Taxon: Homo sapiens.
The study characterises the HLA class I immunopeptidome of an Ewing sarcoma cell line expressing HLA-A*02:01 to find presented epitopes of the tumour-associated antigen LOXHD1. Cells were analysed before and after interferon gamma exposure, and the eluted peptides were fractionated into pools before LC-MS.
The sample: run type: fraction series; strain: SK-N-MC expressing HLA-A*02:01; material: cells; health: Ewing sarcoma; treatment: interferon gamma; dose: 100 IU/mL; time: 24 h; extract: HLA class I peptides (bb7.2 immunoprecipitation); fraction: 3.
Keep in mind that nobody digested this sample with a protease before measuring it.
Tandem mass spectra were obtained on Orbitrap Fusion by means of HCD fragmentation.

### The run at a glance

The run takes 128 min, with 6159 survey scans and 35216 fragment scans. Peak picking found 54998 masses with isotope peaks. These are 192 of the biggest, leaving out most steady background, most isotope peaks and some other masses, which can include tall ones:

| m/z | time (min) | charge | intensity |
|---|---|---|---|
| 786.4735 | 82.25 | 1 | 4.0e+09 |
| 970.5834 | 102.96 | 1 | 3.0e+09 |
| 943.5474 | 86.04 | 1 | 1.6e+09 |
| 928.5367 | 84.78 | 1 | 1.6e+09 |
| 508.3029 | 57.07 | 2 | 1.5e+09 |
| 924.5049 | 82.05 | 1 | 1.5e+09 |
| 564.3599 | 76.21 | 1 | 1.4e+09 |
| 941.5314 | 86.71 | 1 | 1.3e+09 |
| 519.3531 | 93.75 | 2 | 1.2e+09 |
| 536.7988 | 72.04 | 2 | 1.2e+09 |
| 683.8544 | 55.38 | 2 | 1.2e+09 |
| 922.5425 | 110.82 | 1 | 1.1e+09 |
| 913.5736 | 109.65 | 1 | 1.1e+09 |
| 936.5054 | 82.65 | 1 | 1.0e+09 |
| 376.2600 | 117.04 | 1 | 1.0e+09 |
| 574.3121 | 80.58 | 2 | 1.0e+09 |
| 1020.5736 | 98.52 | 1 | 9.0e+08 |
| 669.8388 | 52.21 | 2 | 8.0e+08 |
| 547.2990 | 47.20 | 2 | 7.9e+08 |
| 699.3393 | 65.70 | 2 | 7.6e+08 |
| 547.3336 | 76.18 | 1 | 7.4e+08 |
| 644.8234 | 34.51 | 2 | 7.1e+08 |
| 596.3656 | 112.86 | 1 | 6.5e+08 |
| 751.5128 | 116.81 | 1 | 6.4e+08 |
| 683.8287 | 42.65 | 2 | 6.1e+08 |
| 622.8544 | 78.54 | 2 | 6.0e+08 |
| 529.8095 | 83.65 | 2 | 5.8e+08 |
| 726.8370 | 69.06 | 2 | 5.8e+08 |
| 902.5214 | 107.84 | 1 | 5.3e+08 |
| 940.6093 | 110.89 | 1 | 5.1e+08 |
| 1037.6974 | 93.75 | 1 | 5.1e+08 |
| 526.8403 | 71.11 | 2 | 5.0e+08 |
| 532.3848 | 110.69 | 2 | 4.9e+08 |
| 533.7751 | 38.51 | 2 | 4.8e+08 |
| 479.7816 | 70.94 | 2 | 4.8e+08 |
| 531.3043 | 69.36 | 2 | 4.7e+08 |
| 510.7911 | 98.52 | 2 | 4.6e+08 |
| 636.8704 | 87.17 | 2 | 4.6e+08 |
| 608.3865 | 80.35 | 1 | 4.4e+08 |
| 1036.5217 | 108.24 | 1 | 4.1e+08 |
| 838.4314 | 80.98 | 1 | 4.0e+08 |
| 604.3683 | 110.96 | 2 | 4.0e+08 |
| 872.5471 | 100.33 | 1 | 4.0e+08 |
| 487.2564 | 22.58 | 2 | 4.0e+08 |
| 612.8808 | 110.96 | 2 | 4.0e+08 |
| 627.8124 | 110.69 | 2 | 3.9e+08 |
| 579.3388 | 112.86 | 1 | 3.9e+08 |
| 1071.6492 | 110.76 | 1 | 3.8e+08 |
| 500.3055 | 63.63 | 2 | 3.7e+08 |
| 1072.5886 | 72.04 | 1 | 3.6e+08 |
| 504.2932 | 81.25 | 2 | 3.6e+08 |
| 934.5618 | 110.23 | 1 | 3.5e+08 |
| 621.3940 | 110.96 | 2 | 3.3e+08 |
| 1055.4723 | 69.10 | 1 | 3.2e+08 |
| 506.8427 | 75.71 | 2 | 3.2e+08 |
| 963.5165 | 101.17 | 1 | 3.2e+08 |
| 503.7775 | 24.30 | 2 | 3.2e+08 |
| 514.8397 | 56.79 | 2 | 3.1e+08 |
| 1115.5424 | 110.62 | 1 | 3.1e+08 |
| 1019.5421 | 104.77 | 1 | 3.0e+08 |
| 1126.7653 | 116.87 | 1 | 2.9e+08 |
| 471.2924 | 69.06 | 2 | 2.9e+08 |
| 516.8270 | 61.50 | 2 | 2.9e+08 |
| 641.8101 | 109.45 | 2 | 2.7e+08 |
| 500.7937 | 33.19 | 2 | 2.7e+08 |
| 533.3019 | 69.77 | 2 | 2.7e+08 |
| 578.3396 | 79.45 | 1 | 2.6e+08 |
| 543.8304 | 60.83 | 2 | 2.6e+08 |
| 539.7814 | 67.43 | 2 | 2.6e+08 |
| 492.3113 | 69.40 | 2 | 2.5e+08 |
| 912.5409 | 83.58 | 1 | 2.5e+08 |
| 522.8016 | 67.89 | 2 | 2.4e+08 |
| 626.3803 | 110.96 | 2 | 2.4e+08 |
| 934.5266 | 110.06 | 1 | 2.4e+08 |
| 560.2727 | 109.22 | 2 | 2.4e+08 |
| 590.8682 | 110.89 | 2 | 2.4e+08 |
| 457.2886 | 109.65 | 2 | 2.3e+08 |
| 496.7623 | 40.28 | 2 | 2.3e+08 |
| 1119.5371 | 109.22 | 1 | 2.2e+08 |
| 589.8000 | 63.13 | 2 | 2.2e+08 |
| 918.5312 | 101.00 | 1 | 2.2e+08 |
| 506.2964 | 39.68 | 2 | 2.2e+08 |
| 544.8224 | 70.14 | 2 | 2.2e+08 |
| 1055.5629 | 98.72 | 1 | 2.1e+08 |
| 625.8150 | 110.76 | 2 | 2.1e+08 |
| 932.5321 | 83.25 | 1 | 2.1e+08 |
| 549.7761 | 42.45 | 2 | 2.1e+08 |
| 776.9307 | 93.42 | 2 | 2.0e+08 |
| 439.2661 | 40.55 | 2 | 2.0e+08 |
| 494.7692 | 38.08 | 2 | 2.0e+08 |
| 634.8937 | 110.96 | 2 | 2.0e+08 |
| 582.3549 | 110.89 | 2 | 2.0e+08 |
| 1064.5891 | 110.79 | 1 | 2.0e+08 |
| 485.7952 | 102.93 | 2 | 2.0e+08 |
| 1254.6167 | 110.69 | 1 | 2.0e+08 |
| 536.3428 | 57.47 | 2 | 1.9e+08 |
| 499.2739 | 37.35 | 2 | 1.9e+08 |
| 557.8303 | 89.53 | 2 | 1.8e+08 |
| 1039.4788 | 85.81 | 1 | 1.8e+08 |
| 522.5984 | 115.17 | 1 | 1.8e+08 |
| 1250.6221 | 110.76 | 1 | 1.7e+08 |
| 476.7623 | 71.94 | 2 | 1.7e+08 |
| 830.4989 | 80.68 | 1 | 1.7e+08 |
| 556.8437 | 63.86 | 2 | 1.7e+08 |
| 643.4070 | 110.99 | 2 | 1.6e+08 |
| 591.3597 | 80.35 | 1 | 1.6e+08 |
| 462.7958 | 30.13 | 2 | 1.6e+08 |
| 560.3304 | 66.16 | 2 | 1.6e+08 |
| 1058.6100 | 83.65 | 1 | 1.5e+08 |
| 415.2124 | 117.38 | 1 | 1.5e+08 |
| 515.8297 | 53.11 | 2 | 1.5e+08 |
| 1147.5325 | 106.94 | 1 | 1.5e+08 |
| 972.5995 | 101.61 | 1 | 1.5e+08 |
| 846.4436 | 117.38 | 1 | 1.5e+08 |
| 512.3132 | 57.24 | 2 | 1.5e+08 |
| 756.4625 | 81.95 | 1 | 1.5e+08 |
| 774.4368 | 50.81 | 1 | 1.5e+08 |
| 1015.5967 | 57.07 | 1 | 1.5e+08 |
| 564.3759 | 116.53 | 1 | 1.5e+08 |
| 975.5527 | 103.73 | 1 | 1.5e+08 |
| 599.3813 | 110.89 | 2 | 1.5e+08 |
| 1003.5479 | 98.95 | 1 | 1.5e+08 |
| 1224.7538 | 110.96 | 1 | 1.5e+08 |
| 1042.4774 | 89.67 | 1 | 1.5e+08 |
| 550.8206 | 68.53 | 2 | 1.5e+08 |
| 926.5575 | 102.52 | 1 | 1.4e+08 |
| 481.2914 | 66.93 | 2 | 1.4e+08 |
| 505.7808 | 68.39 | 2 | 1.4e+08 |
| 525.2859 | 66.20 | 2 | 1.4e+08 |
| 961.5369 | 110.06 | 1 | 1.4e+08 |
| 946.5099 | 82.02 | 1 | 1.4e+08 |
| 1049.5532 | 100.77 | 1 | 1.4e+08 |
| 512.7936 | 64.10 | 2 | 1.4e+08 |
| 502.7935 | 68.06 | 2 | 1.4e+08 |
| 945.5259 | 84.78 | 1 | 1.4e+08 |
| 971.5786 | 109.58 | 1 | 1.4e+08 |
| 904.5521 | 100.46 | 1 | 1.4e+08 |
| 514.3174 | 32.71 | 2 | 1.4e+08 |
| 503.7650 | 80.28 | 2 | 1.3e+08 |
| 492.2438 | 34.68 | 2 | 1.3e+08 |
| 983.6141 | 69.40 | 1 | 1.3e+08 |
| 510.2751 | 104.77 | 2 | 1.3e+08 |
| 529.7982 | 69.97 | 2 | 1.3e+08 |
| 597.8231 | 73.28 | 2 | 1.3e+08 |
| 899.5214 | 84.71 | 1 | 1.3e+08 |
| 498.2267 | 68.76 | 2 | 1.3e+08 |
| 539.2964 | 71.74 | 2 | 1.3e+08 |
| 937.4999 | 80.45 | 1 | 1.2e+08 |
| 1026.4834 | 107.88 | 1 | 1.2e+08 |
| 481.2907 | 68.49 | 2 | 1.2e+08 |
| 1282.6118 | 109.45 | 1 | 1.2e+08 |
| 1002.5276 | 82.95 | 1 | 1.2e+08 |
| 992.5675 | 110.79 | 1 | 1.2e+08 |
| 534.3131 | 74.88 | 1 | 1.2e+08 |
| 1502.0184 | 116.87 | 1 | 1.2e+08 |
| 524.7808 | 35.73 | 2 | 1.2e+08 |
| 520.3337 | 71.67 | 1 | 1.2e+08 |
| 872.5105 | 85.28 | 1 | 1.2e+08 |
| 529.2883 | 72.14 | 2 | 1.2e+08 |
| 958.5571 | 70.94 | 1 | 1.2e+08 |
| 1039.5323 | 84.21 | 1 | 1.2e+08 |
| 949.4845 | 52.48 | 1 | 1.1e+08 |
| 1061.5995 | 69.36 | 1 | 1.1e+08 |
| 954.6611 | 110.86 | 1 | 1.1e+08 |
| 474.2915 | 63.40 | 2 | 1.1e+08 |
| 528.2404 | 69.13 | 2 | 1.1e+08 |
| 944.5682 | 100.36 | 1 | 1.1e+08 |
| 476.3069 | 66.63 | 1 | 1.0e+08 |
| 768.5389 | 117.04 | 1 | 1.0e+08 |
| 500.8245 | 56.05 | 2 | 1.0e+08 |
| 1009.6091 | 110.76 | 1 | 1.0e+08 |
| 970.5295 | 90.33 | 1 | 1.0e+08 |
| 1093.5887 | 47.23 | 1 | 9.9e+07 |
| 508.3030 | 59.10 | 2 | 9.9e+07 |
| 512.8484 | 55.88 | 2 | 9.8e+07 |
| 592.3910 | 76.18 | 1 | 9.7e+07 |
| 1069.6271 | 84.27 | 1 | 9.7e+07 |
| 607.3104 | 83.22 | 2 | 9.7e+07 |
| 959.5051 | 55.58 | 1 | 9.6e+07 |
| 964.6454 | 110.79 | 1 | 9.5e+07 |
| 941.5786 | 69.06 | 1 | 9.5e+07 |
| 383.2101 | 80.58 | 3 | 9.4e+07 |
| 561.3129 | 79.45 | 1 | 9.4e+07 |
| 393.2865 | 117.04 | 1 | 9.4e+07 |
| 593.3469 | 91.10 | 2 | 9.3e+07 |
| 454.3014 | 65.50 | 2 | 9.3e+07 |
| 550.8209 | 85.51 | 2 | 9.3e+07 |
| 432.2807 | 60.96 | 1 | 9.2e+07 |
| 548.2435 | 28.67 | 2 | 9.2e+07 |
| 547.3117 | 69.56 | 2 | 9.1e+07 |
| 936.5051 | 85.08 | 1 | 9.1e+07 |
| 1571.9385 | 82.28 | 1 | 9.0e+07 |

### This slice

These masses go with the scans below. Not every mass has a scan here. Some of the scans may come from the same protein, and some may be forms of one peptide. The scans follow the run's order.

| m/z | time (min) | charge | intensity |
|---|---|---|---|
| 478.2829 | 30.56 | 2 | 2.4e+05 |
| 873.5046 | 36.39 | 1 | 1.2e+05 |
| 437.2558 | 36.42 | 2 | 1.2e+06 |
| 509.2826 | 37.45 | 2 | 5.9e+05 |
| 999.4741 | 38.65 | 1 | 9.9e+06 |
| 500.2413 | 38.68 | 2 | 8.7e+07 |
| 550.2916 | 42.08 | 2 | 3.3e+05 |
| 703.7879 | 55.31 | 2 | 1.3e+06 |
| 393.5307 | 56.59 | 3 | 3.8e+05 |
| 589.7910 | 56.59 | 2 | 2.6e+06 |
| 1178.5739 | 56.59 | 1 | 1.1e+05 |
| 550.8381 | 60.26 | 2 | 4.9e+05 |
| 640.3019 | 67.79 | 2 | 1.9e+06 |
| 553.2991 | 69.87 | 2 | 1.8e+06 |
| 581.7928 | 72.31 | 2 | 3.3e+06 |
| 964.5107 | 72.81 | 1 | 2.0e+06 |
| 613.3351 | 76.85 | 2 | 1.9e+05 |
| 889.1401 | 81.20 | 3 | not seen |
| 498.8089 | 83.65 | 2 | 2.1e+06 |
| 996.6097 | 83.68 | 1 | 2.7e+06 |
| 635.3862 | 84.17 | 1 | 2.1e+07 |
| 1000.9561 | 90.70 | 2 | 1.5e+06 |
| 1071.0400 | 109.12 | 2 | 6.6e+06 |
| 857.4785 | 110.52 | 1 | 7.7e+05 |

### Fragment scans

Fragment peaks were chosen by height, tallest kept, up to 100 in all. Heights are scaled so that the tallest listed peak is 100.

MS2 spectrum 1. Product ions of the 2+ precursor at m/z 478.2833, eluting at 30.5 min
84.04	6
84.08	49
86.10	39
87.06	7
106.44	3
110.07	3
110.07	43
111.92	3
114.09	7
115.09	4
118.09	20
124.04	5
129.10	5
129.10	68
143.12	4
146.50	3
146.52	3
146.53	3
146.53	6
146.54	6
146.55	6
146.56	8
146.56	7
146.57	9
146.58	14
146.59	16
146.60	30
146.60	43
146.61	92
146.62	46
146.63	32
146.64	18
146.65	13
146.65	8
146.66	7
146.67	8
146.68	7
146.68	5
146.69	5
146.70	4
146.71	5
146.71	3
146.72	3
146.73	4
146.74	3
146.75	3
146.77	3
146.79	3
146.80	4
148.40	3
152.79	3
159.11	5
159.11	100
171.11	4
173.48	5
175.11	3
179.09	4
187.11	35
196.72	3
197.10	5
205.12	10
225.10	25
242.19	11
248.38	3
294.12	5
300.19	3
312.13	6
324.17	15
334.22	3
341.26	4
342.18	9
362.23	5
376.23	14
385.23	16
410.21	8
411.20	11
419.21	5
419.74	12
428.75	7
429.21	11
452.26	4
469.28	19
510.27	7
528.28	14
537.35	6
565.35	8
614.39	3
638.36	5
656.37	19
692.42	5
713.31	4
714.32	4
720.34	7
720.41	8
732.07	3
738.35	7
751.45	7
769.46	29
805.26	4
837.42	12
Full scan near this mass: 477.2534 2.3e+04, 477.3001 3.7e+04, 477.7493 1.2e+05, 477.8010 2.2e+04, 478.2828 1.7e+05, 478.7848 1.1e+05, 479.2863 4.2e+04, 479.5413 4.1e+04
Proposed sequence: SVLKVSHSV 99%
From: E3 ubiquitin-protein ligase ARIH2 (ARIH2, O95376)
Fragment annotation: 84.08 immonium K-NH3, 86.10 immonium L/I, 110.07 immonium H, 118.09 y1, 159.11 a2, 187.11 b2, 205.12 y2, 294.12 internal SHS-H2O, 300.19 b3, 312.13 internal SHS, 324.17 y3-H2O, 341.26 internal VLK, 342.18 y3, 376.23 b7^2+, 385.23 y7^2+, 411.20 y4-H2O, 419.74 b8^2+, 429.21 y4, 452.26 internal KVSH, 469.28 p-H2O^2+, 510.27 y5-H2O, 528.28 y5, 614.39 b6, 638.36 y6-H2O, 656.37 y6, 751.45 b7, 769.46 y7

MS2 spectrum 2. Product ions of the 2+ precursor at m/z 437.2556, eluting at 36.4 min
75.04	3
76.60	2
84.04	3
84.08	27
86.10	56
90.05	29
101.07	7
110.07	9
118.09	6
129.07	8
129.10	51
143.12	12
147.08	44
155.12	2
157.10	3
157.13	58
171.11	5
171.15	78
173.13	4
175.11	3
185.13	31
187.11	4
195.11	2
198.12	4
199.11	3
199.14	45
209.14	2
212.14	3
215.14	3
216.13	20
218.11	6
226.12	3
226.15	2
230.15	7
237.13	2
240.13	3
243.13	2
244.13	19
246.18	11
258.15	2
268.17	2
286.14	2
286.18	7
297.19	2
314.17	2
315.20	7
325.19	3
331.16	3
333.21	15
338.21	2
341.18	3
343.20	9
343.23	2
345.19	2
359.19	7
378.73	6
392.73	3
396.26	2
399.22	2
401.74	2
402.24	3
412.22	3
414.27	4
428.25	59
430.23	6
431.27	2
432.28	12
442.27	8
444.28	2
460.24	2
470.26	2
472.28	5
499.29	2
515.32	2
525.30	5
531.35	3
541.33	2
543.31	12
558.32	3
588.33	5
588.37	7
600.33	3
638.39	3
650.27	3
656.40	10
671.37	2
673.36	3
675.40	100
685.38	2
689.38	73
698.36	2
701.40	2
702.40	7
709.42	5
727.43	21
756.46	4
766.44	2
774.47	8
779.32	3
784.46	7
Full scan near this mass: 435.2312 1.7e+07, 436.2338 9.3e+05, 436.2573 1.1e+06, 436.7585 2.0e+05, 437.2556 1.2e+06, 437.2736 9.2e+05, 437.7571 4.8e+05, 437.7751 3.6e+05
Proposed sequence: ALTKELAGA 99%
From: Coiled-coil domain-containing protein 102A (CCDC102A, Q96A19)
Fragment annotation: 84.04 immonium E-H2O, 84.08 immonium K-NH3, 86.10 immonium L/I, 90.05 y1, 129.07 y2-H2O, 147.08 y2, 157.13 a2, 185.13 b2, 212.14 internal TK-H2O, 215.14 internal LT, 218.11 y3, 230.15 internal TK, 240.13 internal KE-H2O, 243.13 internal EL, 258.15 internal KE, 268.17 b3-H2O, 286.18 b3, 314.17 internal ELA, 341.18 internal TKE-H2O, 343.23 internal LTK, 345.19 y7^2+, 359.19 internal TKE, 392.73 b8^2+, 396.26 b4-H2O, 401.74 y8^2+, 414.27 b4, 428.25 p-H2O^2+, 460.24 y5, 472.28 internal LTKE, 515.32 a5, 525.30 b5-H2O, 543.31 b5, 588.33 y6, 638.39 b6-H2O, 656.40 b6, 671.37 y7-H2O, 689.38 y7, 709.42 b7-H2O, 727.43 b7, 766.44 b8-H2O, 784.46 b8
Looks chimeric with: VVSGVVSKV (2+), giving 118.09 y1, 199.14 b2, 246.18 y2, 333.21 y3, 343.20 b4, 432.28 y4, 442.27 b5, 531.35 y5, 541.33 b6, 588.37 y6, 675.40 y7, 756.46 b8, 774.47 y8

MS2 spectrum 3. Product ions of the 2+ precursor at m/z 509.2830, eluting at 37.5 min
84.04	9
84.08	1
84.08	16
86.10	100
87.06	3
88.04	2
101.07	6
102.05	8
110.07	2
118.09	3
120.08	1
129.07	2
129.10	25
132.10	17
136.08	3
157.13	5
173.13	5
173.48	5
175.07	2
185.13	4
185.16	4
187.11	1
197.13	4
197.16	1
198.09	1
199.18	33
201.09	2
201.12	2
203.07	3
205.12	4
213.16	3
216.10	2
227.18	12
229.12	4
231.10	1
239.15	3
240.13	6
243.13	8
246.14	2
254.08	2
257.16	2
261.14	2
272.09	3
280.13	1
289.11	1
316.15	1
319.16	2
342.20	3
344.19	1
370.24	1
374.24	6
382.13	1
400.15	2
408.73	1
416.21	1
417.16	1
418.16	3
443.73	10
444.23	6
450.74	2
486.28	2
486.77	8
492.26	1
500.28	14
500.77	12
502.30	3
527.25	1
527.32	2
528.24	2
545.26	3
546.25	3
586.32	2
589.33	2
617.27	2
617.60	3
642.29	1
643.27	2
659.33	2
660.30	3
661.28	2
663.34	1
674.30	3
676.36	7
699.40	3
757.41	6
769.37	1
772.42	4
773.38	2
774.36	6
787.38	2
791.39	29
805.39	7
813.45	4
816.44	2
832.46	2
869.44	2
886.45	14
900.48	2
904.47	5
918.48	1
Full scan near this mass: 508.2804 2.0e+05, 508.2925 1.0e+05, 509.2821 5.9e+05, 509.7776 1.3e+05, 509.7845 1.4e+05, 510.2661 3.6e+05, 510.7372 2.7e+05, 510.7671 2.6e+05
Proposed sequence: LLDSSQKNL 99%
From: Zinc finger protein 669 (ZNF669, Q96BR6)
Fragment annotation: 84.04 immonium Q-NH3, 84.08 immonium K-NH3, 86.10 immonium L/I, 87.06 immonium N, 88.04 immonium D, 101.07 immonium Q, 132.10 y1, 175.07 internal SS, 198.09 internal SQ-H2O, 199.18 a2, 203.07 internal DS, 216.10 internal SQ, 227.18 b2, 229.12 y2-NH3, 246.14 y2, 257.16 internal QK, 316.15 internal LDS, 342.20 b3, 344.19 internal SQK, 374.24 y3, 418.16 internal DSSQ, 443.73 b8^2+, 444.23 y8-NH3^2+, 500.28 p-H2O^2+, 500.77 p-NH3^2+, 502.30 y4, 589.33 y5, 659.33 y6-NH3, 676.36 y6, 772.42 b7, 773.38 y7-H2O, 774.36 y7-NH3, 791.39 y7, 869.44 b8-NH3, 886.45 b8, 904.47 y8

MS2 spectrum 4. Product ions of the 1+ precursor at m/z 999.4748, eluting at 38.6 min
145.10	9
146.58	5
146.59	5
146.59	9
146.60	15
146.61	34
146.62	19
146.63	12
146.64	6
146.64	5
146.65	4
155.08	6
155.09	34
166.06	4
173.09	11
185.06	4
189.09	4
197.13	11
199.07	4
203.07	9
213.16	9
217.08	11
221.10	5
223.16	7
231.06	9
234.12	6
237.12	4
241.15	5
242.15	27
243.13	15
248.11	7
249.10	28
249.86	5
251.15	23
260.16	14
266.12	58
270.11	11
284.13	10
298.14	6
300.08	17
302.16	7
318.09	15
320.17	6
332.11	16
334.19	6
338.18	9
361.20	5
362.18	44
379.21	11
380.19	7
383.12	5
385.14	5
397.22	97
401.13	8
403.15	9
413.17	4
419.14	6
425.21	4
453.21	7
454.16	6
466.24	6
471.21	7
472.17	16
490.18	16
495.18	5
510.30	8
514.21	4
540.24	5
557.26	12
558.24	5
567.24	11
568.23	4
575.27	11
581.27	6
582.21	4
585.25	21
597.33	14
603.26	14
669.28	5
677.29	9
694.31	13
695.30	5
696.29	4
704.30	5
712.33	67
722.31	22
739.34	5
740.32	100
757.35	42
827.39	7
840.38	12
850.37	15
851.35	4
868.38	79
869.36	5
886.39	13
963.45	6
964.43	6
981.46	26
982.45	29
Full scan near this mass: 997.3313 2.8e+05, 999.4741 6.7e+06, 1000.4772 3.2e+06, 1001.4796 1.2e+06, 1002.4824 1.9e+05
Proposed sequence: ATDDSLHQL 99%
From: Squalene monooxygenase (SQLE, Q14534)
Fragment annotation: 145.10 a2, 173.09 b2, 242.15 y2-H2O, 260.16 y2, 300.08 internal DDS-H2O, 318.09 internal DDS, 320.17 internal SLH-H2O, 332.11 internal TDD, 338.18 internal SLH, 379.21 y3-H2O, 385.14 b4-H2O, 397.22 y3, 403.15 b4, 419.14 internal TDDS, 453.21 internal DSLH, 466.24 internal SLHQ, 472.17 b5-H2O, 490.18 b5, 510.30 y4, 575.27 a6, 585.25 b6-H2O, 597.33 y5, 603.26 b6, 712.33 a7, 722.31 b7-H2O, 740.32 b7, 827.39 y7, 840.38 a8, 850.37 b8-H2O, 851.35 b8-NH3, 868.38 b8, 981.46 p-H2O, 982.45 p-NH3

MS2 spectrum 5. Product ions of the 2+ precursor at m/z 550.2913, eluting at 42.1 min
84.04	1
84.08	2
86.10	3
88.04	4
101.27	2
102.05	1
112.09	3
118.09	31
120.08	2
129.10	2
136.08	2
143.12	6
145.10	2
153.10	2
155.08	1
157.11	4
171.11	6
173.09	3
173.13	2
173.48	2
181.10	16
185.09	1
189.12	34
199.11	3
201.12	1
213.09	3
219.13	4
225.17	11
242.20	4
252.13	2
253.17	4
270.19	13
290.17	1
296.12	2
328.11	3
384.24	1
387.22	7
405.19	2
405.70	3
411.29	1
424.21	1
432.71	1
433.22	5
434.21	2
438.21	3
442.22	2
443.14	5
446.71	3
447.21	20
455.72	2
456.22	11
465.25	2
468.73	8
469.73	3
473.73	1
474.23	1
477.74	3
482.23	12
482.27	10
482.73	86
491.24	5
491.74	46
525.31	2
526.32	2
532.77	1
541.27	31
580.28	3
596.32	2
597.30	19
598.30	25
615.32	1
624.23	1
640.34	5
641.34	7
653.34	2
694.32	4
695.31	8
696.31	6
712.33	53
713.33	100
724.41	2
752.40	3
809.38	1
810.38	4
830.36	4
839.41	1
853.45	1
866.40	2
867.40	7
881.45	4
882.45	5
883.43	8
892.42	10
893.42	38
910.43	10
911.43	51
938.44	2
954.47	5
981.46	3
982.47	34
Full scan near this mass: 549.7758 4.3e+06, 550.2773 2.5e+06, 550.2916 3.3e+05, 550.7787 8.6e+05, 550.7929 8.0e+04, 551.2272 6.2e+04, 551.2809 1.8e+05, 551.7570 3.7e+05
Proposed sequence: RLNPDGVETV 90%
From: Microtubule-actin cross-linking factor 1, isoforms 6/7 (MACF1, O94854)
Fragment annotation: 84.04 immonium E-H2O, 86.10 immonium L/I, 88.04 immonium D, 102.05 immonium E, 112.09 immonium R-NH3, 118.09 y1, 201.12 y2-H2O, 219.13 y2, 242.20 a2, 253.17 b2-NH3, 270.19 b2, 384.24 b3, 432.71 b8-NH3^2+, 596.32 b5, 653.34 b6, 724.41 a7, 752.40 b7, 853.45 a8, 881.45 b8, 882.45 b8 isotope
Looks chimeric with: RLPDDDPTAV (2+), giving 189.12 y2, 290.17 y3, 387.22 y4, 482.27 b4, 597.30 b5, 712.33 b6, 809.38 b7, 910.43 b8, 981.46 b9

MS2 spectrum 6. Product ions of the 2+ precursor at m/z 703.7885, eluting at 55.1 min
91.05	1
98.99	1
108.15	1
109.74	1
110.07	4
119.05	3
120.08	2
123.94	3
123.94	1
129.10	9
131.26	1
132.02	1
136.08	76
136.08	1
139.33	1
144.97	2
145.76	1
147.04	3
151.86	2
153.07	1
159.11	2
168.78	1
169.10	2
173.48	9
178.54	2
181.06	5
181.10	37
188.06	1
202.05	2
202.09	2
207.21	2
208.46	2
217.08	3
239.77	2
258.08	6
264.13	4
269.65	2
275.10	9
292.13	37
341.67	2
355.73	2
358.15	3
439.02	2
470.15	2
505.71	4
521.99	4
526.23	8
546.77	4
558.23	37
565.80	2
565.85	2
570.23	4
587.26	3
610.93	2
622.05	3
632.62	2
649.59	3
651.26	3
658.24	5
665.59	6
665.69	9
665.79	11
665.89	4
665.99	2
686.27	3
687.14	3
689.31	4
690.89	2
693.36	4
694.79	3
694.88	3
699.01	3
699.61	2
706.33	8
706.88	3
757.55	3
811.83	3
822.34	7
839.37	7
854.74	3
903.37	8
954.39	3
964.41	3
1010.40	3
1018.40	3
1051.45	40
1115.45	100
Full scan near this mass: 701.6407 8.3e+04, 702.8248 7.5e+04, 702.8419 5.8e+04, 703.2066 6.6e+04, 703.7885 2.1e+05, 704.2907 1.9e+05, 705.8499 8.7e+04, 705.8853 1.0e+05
Proposed sequence: no confident match

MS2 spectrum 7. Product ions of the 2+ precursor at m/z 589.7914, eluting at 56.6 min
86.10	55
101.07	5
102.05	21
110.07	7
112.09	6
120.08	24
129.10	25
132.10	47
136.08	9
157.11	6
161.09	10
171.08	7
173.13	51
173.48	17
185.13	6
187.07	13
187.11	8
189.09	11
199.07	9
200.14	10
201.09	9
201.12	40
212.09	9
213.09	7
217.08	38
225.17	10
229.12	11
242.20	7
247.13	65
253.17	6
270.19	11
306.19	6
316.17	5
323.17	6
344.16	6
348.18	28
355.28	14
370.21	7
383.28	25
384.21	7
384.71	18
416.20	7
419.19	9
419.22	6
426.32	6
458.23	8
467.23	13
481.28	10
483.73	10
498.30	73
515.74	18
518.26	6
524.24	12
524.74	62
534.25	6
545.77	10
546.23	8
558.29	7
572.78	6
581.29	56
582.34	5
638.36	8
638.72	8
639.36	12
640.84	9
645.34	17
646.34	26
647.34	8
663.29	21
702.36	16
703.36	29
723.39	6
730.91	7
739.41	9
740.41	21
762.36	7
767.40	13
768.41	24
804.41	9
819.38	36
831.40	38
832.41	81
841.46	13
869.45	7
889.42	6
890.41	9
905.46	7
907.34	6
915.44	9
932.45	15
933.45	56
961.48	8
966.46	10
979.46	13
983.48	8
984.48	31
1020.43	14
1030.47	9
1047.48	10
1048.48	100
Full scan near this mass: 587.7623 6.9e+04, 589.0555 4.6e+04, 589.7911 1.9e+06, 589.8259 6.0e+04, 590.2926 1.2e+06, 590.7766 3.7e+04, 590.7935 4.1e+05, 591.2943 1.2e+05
Proposed sequence: RLLDM[Oxidation]GETDL 99%
From: Protein unc-45 homolog A (UNC45A, Q9H3U1)
Fragment annotation: 86.10 immonium L/I, 102.05 immonium E, 112.09 immonium R-NH3, 132.10 y1, 229.12 y2-H2O, 242.20 a2, 247.13 y2, 253.17 b2-NH3, 270.19 b2, 323.17 b5^2+, 348.18 y3, 355.28 a3, 383.28 b3, 416.20 b7^2+, 481.28 b4-NH3, 498.30 b4, 524.24 b9^2+, 638.36 b6-CH4SO, 645.34 b5, 702.36 b6, 767.40 b7-CH4SO, 831.40 b7, 932.45 b8, 983.48 b9-CH4SO, 1047.48 b9

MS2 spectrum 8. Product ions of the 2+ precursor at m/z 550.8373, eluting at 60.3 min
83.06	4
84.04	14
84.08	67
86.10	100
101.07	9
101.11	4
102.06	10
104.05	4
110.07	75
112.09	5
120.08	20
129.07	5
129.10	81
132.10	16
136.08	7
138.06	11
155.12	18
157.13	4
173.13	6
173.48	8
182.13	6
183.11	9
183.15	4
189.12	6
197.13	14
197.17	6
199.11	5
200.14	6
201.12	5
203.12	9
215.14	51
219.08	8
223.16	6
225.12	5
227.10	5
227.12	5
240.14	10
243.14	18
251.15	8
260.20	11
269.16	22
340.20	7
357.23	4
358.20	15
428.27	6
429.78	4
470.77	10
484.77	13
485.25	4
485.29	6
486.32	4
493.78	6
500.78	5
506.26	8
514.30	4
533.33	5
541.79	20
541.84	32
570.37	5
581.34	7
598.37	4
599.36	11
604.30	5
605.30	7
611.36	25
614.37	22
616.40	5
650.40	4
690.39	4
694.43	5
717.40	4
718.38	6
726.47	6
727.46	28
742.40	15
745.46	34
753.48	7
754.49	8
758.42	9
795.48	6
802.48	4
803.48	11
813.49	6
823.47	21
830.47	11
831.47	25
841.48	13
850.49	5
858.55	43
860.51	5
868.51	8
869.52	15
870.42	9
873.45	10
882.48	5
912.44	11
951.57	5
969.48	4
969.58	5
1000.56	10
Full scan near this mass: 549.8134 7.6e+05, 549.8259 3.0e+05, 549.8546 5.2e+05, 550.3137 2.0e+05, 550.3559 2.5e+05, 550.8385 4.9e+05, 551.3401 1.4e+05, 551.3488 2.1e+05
Proposed sequence: ELISRLEKL 99%
From: Axin-2 (AXIN2, Q9Y2T1)
Fragment annotation: 84.04 immonium E-H2O, 84.08 immonium K-NH3, 86.10 immonium L/I, 101.11 immonium K, 102.06 a1, 112.09 immonium R-NH3, 132.10 y1, 215.14 a2, 225.12 b2-H2O, 243.14 b2, 260.20 y2, 357.23 internal ISR, 429.78 y7^2+, 485.29 b8^2+, 486.32 y8^2+, 541.84 p-H2O^2+, 581.34 b5-H2O, 694.43 b6-H2O, 727.46 y6-H2O, 745.46 y6, 813.49 a7, 823.47 b7-H2O, 841.48 b7, 858.55 y7, 951.57 b8-H2O, 969.58 b8

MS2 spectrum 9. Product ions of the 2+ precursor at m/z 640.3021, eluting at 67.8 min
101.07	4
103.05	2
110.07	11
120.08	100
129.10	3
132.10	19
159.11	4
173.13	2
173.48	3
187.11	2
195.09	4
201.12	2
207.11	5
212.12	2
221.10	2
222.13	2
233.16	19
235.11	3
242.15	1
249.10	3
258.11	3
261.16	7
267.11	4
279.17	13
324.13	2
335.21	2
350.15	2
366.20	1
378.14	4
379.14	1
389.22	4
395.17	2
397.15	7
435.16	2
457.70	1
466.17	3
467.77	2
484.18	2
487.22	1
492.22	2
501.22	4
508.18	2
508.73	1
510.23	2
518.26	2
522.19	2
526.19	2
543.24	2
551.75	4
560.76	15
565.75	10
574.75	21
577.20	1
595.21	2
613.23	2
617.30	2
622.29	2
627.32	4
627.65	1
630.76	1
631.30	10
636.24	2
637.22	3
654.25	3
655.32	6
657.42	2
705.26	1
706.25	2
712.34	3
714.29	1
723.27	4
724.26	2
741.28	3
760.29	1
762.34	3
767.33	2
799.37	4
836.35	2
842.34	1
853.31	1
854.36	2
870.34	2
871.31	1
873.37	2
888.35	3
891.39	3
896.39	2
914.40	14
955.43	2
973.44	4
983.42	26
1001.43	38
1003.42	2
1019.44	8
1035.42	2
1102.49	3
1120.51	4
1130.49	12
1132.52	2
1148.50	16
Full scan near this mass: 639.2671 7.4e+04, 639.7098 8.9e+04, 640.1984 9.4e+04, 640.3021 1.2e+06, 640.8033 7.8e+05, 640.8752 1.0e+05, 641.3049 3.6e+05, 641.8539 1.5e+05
Proposed sequence: FLQEHGSDSFL 99%
From: Peptidyl-prolyl cis-trans isomerase FKBP3 (FKBP3, Q00688)
Fragment annotation: 101.07 immonium Q, 110.07 immonium H, 120.08 immonium F, 132.10 y1, 195.09 internal HG, 207.11 internal SF-CO, 233.16 a2, 235.11 internal SF, 242.15 internal LQ, 249.10 internal EH-H2O, 258.11 internal QE, 261.16 b2, 267.11 internal EH, 279.17 y2, 324.13 internal EHG, 366.20 y3, 389.22 b3, 395.17 internal QEH, 397.15 internal HGSD, 457.70 b8^2+, 492.22 b9-H2O^2+, 501.22 b9^2+, 510.23 y9^2+, 518.26 b4, 565.75 b10-H2O^2+, 574.75 b10^2+, 627.32 a5, 631.30 p-H2O^2+, 655.32 b5, 712.34 b6, 762.34 y7, 799.37 b7, 873.37 y8-H2O, 891.39 y8, 896.39 b8-H2O, 914.40 b8, 973.44 a9, 983.42 b9-H2O, 1001.43 b9, 1019.44 y9, 1120.51 a10, 1130.49 b10-H2O, 1132.52 y10, 1148.50 b10

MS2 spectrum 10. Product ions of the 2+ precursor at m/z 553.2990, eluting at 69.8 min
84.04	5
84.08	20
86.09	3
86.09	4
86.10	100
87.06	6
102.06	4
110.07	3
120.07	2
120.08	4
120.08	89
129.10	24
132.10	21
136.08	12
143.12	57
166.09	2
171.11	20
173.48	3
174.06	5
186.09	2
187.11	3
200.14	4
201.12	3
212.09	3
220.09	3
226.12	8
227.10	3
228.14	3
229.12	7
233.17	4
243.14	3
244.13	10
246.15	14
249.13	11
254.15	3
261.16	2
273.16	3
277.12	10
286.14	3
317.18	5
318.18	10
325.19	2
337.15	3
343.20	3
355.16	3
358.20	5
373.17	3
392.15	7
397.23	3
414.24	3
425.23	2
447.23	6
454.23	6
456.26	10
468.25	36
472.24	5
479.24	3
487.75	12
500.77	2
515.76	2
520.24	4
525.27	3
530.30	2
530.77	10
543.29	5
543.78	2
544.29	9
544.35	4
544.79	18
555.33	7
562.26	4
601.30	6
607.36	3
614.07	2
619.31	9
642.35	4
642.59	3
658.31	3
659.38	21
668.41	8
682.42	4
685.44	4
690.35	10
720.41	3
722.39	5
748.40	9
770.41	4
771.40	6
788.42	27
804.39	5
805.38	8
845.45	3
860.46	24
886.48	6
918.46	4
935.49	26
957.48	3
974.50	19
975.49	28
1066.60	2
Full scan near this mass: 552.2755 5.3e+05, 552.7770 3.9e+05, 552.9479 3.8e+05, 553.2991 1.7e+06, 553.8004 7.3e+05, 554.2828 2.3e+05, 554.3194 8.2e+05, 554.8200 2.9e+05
Proposed sequence: GLFEDKVANI 99%
From: Dolichyl pyrophosphate Man9GlcNAc2 alpha-1,3-glucosyltransferase (ALG6, Q9Y672)
Fragment annotation: 84.04 immonium E-H2O, 84.08 immonium K-NH3, 86.10 immonium L/I, 87.06 immonium N, 102.06 immonium E, 120.08 immonium F, 132.10 y1, 143.12 a2, 171.11 b2, 186.09 internal AN, 228.14 y2-H2O, 229.12 y2-NH3, 233.17 internal LF-CO, 244.13 internal DK, 246.15 y2, 249.13 internal FE-CO, 261.16 internal LF, 277.12 internal FE, 317.18 y3, 318.18 b3, 343.20 internal DKV, 355.16 internal EDK-H2O, 373.17 internal EDK, 392.15 internal FED, 414.24 internal DKVA, 447.23 b4, 468.25 y8^2+, 472.24 internal EDKV, 479.24 b9-NH3^2+, 487.75 b9^2+, 520.24 internal FEDK, 544.29 p-H2O^2+, 544.35 y5, 544.79 p-NH3^2+, 562.26 b5, 642.35 y6-NH3, 659.38 y6, 690.35 b6, 770.41 y7-H2O, 771.40 b7-H2O, 788.42 y7, 860.46 b8, 918.46 y8-NH3, 935.49 y8, 957.48 b9-NH3, 974.50 b9

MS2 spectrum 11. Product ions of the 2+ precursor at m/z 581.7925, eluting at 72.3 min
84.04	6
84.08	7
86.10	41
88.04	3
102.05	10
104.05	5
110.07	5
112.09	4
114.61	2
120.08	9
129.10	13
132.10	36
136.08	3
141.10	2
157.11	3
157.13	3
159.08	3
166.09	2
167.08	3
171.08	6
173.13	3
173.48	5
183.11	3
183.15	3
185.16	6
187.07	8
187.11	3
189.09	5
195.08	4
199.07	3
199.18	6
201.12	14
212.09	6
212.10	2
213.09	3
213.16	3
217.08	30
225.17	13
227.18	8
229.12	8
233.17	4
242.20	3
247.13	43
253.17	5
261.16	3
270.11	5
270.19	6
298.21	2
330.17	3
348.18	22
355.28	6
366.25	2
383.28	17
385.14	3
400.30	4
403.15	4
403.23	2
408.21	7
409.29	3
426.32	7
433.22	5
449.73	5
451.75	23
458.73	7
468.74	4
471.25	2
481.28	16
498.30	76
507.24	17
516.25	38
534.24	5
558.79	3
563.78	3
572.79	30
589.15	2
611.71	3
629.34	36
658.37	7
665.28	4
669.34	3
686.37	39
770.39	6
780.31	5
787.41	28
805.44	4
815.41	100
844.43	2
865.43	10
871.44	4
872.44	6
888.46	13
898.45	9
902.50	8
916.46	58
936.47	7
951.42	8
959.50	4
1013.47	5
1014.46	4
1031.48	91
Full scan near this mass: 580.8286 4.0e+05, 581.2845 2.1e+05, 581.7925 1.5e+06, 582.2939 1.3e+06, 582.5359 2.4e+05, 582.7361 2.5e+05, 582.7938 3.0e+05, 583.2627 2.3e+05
Relative to scan 7, this peptide measures about 16.00 Da lighter. The peaks in common include scan 7's b2, b3, b4, y1, y2 and y3. Moved by the same mass, divided by the ion's charge: that scan's b5 to 629.34, b6 to 686.37, b7 to 815.41, b7^2+ to 408.21, b8 to 916.46.
Proposed sequence: RLLDMGETDL 99%
From: Protein unc-45 homolog A (UNC45A, Q9H3U1)
Fragment annotation: 84.04 immonium E-H2O, 86.10 immonium L/I, 88.04 immonium D, 102.05 immonium E, 104.05 immonium M, 112.09 immonium R-NH3, 132.10 y1, 159.08 internal GE-CO, 187.07 internal GE, 189.09 internal TD-CO, 199.07 internal TD-H2O, 199.18 internal LL-CO, 217.08 internal TD, 227.18 internal LL, 229.12 y2-H2O, 242.20 a2, 247.13 y2, 253.17 b2-NH3, 270.19 b2, 330.17 y3-H2O, 348.18 y3, 355.28 a3, 366.25 b3-NH3, 383.28 b3, 403.15 internal GETD, 408.21 b7^2+, 449.73 b8-H2O^2+, 458.73 b8^2+, 481.28 b4-NH3, 498.30 b4, 507.24 b9-H2O^2+, 516.25 b9^2+, 534.24 y5, 572.79 p-H2O^2+, 629.34 b5, 658.37 a6, 665.28 y6, 669.34 b6-NH3, 686.37 b6, 780.31 y7, 787.41 a7, 815.41 b7, 888.46 a8, 898.45 b8-H2O, 916.46 b8, 1013.47 b9-H2O, 1014.46 b9-NH3, 1031.48 b9

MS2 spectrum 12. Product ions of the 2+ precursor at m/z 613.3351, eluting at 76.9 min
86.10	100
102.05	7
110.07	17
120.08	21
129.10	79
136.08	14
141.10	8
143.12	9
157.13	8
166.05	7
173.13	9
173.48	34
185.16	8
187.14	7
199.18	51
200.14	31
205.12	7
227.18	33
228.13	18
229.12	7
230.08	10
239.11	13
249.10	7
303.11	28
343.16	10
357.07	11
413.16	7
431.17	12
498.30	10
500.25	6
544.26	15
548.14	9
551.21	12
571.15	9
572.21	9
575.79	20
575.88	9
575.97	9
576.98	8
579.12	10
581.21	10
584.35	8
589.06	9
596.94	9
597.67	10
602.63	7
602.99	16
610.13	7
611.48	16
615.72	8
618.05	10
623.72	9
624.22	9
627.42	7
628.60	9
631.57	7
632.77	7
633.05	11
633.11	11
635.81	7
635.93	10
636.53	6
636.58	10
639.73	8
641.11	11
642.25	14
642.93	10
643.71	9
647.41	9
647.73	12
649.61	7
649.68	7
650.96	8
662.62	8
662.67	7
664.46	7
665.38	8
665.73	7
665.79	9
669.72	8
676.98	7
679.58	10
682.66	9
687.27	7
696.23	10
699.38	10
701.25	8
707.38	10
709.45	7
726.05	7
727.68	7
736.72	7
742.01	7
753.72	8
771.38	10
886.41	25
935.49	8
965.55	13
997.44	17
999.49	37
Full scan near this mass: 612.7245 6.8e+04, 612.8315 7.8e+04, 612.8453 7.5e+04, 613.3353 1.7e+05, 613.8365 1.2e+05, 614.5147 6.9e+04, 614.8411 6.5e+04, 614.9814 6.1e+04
Proposed sequence: ILLDNIIQHM[Oxidation] 99%
From: E3 SUMO-protein ligase KIAA1586 (KIAA1586, Q9HCI6)
Fragment annotation: 86.10 immonium L/I, 102.05 y1-CH4SO, 110.07 immonium H, 166.05 y1, 199.18 a2, 227.18 b2, 239.11 y2-CH4SO, 303.11 y2, 343.16 internal LDN, 413.16 y3-H2O, 431.17 y3, 500.25 y8^2+, 544.26 y4, 771.38 y6, 886.41 y7, 935.49 y8-CH4SO, 999.49 y8

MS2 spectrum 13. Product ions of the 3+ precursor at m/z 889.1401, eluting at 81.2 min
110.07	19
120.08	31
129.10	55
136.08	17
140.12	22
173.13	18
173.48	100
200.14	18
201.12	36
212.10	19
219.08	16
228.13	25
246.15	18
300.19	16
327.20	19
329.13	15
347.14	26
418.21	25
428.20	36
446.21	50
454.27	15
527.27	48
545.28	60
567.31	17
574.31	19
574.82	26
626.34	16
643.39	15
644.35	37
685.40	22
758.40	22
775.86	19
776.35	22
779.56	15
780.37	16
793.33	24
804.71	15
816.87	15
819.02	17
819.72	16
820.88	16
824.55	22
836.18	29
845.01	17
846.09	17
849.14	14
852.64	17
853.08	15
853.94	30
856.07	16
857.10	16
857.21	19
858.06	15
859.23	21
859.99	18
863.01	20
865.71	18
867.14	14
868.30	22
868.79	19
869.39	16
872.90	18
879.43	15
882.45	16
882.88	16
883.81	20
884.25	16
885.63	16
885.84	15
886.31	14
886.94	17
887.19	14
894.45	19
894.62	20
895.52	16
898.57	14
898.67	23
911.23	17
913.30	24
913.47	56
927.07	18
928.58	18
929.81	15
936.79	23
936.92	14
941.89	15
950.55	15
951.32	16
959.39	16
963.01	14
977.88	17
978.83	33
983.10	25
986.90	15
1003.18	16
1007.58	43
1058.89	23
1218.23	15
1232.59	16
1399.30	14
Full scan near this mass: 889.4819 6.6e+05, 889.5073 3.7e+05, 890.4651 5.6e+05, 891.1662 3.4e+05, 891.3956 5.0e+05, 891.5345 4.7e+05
Proposed sequence: unknown

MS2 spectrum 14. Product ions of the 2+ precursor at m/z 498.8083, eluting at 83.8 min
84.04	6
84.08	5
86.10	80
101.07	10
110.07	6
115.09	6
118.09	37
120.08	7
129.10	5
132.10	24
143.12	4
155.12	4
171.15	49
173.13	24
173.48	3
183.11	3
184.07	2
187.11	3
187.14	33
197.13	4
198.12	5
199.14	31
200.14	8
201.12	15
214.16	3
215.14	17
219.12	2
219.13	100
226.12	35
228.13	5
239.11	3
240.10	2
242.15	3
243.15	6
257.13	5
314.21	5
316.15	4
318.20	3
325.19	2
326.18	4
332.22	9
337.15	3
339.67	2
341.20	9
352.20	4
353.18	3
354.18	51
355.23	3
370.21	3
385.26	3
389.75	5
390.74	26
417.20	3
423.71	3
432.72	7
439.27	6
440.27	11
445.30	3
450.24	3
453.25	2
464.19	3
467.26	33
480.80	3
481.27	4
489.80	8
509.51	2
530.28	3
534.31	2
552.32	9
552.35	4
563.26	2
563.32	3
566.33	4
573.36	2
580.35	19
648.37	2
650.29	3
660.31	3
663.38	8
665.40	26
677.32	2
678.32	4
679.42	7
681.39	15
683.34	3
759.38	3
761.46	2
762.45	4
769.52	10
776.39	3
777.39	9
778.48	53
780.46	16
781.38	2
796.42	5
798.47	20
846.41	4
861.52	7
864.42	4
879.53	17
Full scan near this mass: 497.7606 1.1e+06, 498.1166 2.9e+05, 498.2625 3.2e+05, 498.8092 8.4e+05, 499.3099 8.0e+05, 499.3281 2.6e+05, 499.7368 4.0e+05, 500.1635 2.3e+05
Proposed sequence: VVPQQLLTV 99%
From: Sterol regulatory element-binding protein 1 (SREBF1, P36956)
Fragment annotation: 84.04 immonium Q-NH3, 86.10 immonium L/I, 101.07 immonium Q, 118.09 y1, 171.15 a2, 197.13 internal VP, 198.12 internal PQ-CO, 199.14 b2, 201.12 y2-H2O, 214.16 internal QL-CO, 219.13 y2, 226.12 internal PQ, 242.15 internal QL, 257.13 internal QQ, 314.21 y3-H2O, 325.19 internal VPQ, 332.22 y3, 354.18 internal PQQ, 355.23 internal QLL, 370.21 internal QQL, 445.30 y4, 453.25 internal VPQQ, 467.26 internal PQQL, 489.80 p-H2O^2+, 534.31 b5-H2O, 552.32 b5, 573.36 y5, 580.35 internal PQQLL, 648.37 b6-NH3, 665.40 b6, 681.39 internal PQQLLT, 761.46 b7-NH3, 778.48 b7, 780.46 y7-H2O, 798.47 y7, 861.52 b8-H2O, 879.53 b8
Looks chimeric with: TLSDIM[Oxidation]VSL (2+), giving 132.10 y1, 215.14 b2, 318.20 y3, 417.20 b4, 530.28 b5, 677.32 b6, 776.39 b7

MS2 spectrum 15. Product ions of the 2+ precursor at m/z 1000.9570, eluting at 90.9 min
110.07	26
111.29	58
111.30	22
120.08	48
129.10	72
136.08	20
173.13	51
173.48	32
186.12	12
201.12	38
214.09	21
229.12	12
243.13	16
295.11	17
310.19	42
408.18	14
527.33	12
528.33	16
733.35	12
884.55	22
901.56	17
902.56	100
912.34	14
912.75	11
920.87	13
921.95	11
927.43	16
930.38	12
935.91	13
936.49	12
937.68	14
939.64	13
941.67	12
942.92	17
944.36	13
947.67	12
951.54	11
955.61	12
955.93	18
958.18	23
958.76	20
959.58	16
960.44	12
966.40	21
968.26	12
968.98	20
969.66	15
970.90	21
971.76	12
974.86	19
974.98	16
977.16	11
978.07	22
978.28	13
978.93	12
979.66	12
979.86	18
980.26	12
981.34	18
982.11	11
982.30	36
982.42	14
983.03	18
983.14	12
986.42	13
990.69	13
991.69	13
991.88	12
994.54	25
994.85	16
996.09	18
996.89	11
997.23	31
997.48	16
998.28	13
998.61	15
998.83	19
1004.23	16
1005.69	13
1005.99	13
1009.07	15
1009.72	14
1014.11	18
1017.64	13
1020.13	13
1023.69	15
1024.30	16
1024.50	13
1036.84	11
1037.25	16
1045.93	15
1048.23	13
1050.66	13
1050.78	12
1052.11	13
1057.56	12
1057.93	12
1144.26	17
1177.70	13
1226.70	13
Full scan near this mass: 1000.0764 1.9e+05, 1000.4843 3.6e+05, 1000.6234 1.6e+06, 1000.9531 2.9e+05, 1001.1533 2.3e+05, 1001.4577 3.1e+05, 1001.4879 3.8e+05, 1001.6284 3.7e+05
Proposed sequence: unidentified

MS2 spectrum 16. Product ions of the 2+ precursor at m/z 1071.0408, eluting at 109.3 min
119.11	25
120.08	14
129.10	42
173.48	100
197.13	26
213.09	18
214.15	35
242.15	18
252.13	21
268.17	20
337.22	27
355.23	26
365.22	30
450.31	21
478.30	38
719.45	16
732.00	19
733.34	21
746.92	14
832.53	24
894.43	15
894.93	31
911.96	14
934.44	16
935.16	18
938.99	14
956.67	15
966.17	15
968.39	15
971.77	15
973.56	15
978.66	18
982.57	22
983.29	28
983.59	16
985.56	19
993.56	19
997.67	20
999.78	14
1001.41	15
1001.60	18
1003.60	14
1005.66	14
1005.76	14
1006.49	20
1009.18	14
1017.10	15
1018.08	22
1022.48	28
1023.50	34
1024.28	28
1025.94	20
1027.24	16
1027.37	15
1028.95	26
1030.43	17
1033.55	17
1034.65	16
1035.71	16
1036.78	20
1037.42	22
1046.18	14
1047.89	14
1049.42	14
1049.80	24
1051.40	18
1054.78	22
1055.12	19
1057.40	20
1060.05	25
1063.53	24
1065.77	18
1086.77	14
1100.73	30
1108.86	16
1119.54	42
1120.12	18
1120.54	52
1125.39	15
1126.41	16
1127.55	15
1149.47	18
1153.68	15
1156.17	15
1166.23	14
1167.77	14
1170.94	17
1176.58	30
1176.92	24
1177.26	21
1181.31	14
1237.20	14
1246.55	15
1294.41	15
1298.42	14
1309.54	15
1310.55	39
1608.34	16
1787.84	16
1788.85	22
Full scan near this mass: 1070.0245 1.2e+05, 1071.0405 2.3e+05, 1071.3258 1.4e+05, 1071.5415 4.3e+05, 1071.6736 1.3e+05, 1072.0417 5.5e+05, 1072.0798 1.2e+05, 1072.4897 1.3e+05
Proposed sequence: no peptide assigned

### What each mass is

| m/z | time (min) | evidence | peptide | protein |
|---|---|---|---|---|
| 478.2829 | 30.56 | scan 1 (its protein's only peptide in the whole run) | SVLKVSHSV | ARIH2 (rests on one peptide) |
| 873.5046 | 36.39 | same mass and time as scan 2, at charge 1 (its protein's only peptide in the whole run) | ALTKELAGA | CCDC102A (rests on one peptide) |
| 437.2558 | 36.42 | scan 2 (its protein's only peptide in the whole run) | ALTKELAGA | CCDC102A (rests on one peptide) |
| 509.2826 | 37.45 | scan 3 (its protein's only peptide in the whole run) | LLDSSQKNL | ZNF669 (rests on one peptide) |
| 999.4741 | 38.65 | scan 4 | ATDDSLHQL | SQLE |
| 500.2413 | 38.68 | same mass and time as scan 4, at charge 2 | ATDDSLHQL | SQLE |
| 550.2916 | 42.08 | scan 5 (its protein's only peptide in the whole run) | RLNPDGVETV | MACF1 (rests on one peptide) |
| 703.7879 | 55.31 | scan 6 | no label | - |
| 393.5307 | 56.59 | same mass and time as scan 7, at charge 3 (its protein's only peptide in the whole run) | RLLDM[Oxidation]GETDL | UNC45A (rests on one peptide) |
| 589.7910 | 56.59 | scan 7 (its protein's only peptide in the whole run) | RLLDM[Oxidation]GETDL | UNC45A (rests on one peptide) |
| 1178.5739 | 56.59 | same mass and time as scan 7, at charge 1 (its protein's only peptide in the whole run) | RLLDM[Oxidation]GETDL | UNC45A (rests on one peptide) |
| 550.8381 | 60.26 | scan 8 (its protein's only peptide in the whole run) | ELISRLEKL | AXIN2 (rests on one peptide) |
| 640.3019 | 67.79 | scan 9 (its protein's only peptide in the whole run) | FLQEHGSDSFL | FKBP3 (rests on one peptide) |
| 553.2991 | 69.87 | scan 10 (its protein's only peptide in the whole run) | GLFEDKVANI | ALG6 (rests on one peptide) |
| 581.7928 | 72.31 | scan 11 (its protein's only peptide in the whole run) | RLLDMGETDL | UNC45A (rests on one peptide) |
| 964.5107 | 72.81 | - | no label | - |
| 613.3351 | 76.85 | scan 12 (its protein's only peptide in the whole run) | ILLDNIIQHM[Oxidation] | KIAA1586 (rests on one peptide) |
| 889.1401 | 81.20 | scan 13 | no label | - |
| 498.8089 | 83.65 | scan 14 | VVPQQLLTV | SREBF1 |
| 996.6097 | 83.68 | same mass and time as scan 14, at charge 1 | VVPQQLLTV | SREBF1 |
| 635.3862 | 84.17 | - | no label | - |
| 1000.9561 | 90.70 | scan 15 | no label | - |
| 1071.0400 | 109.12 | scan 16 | no label | - |
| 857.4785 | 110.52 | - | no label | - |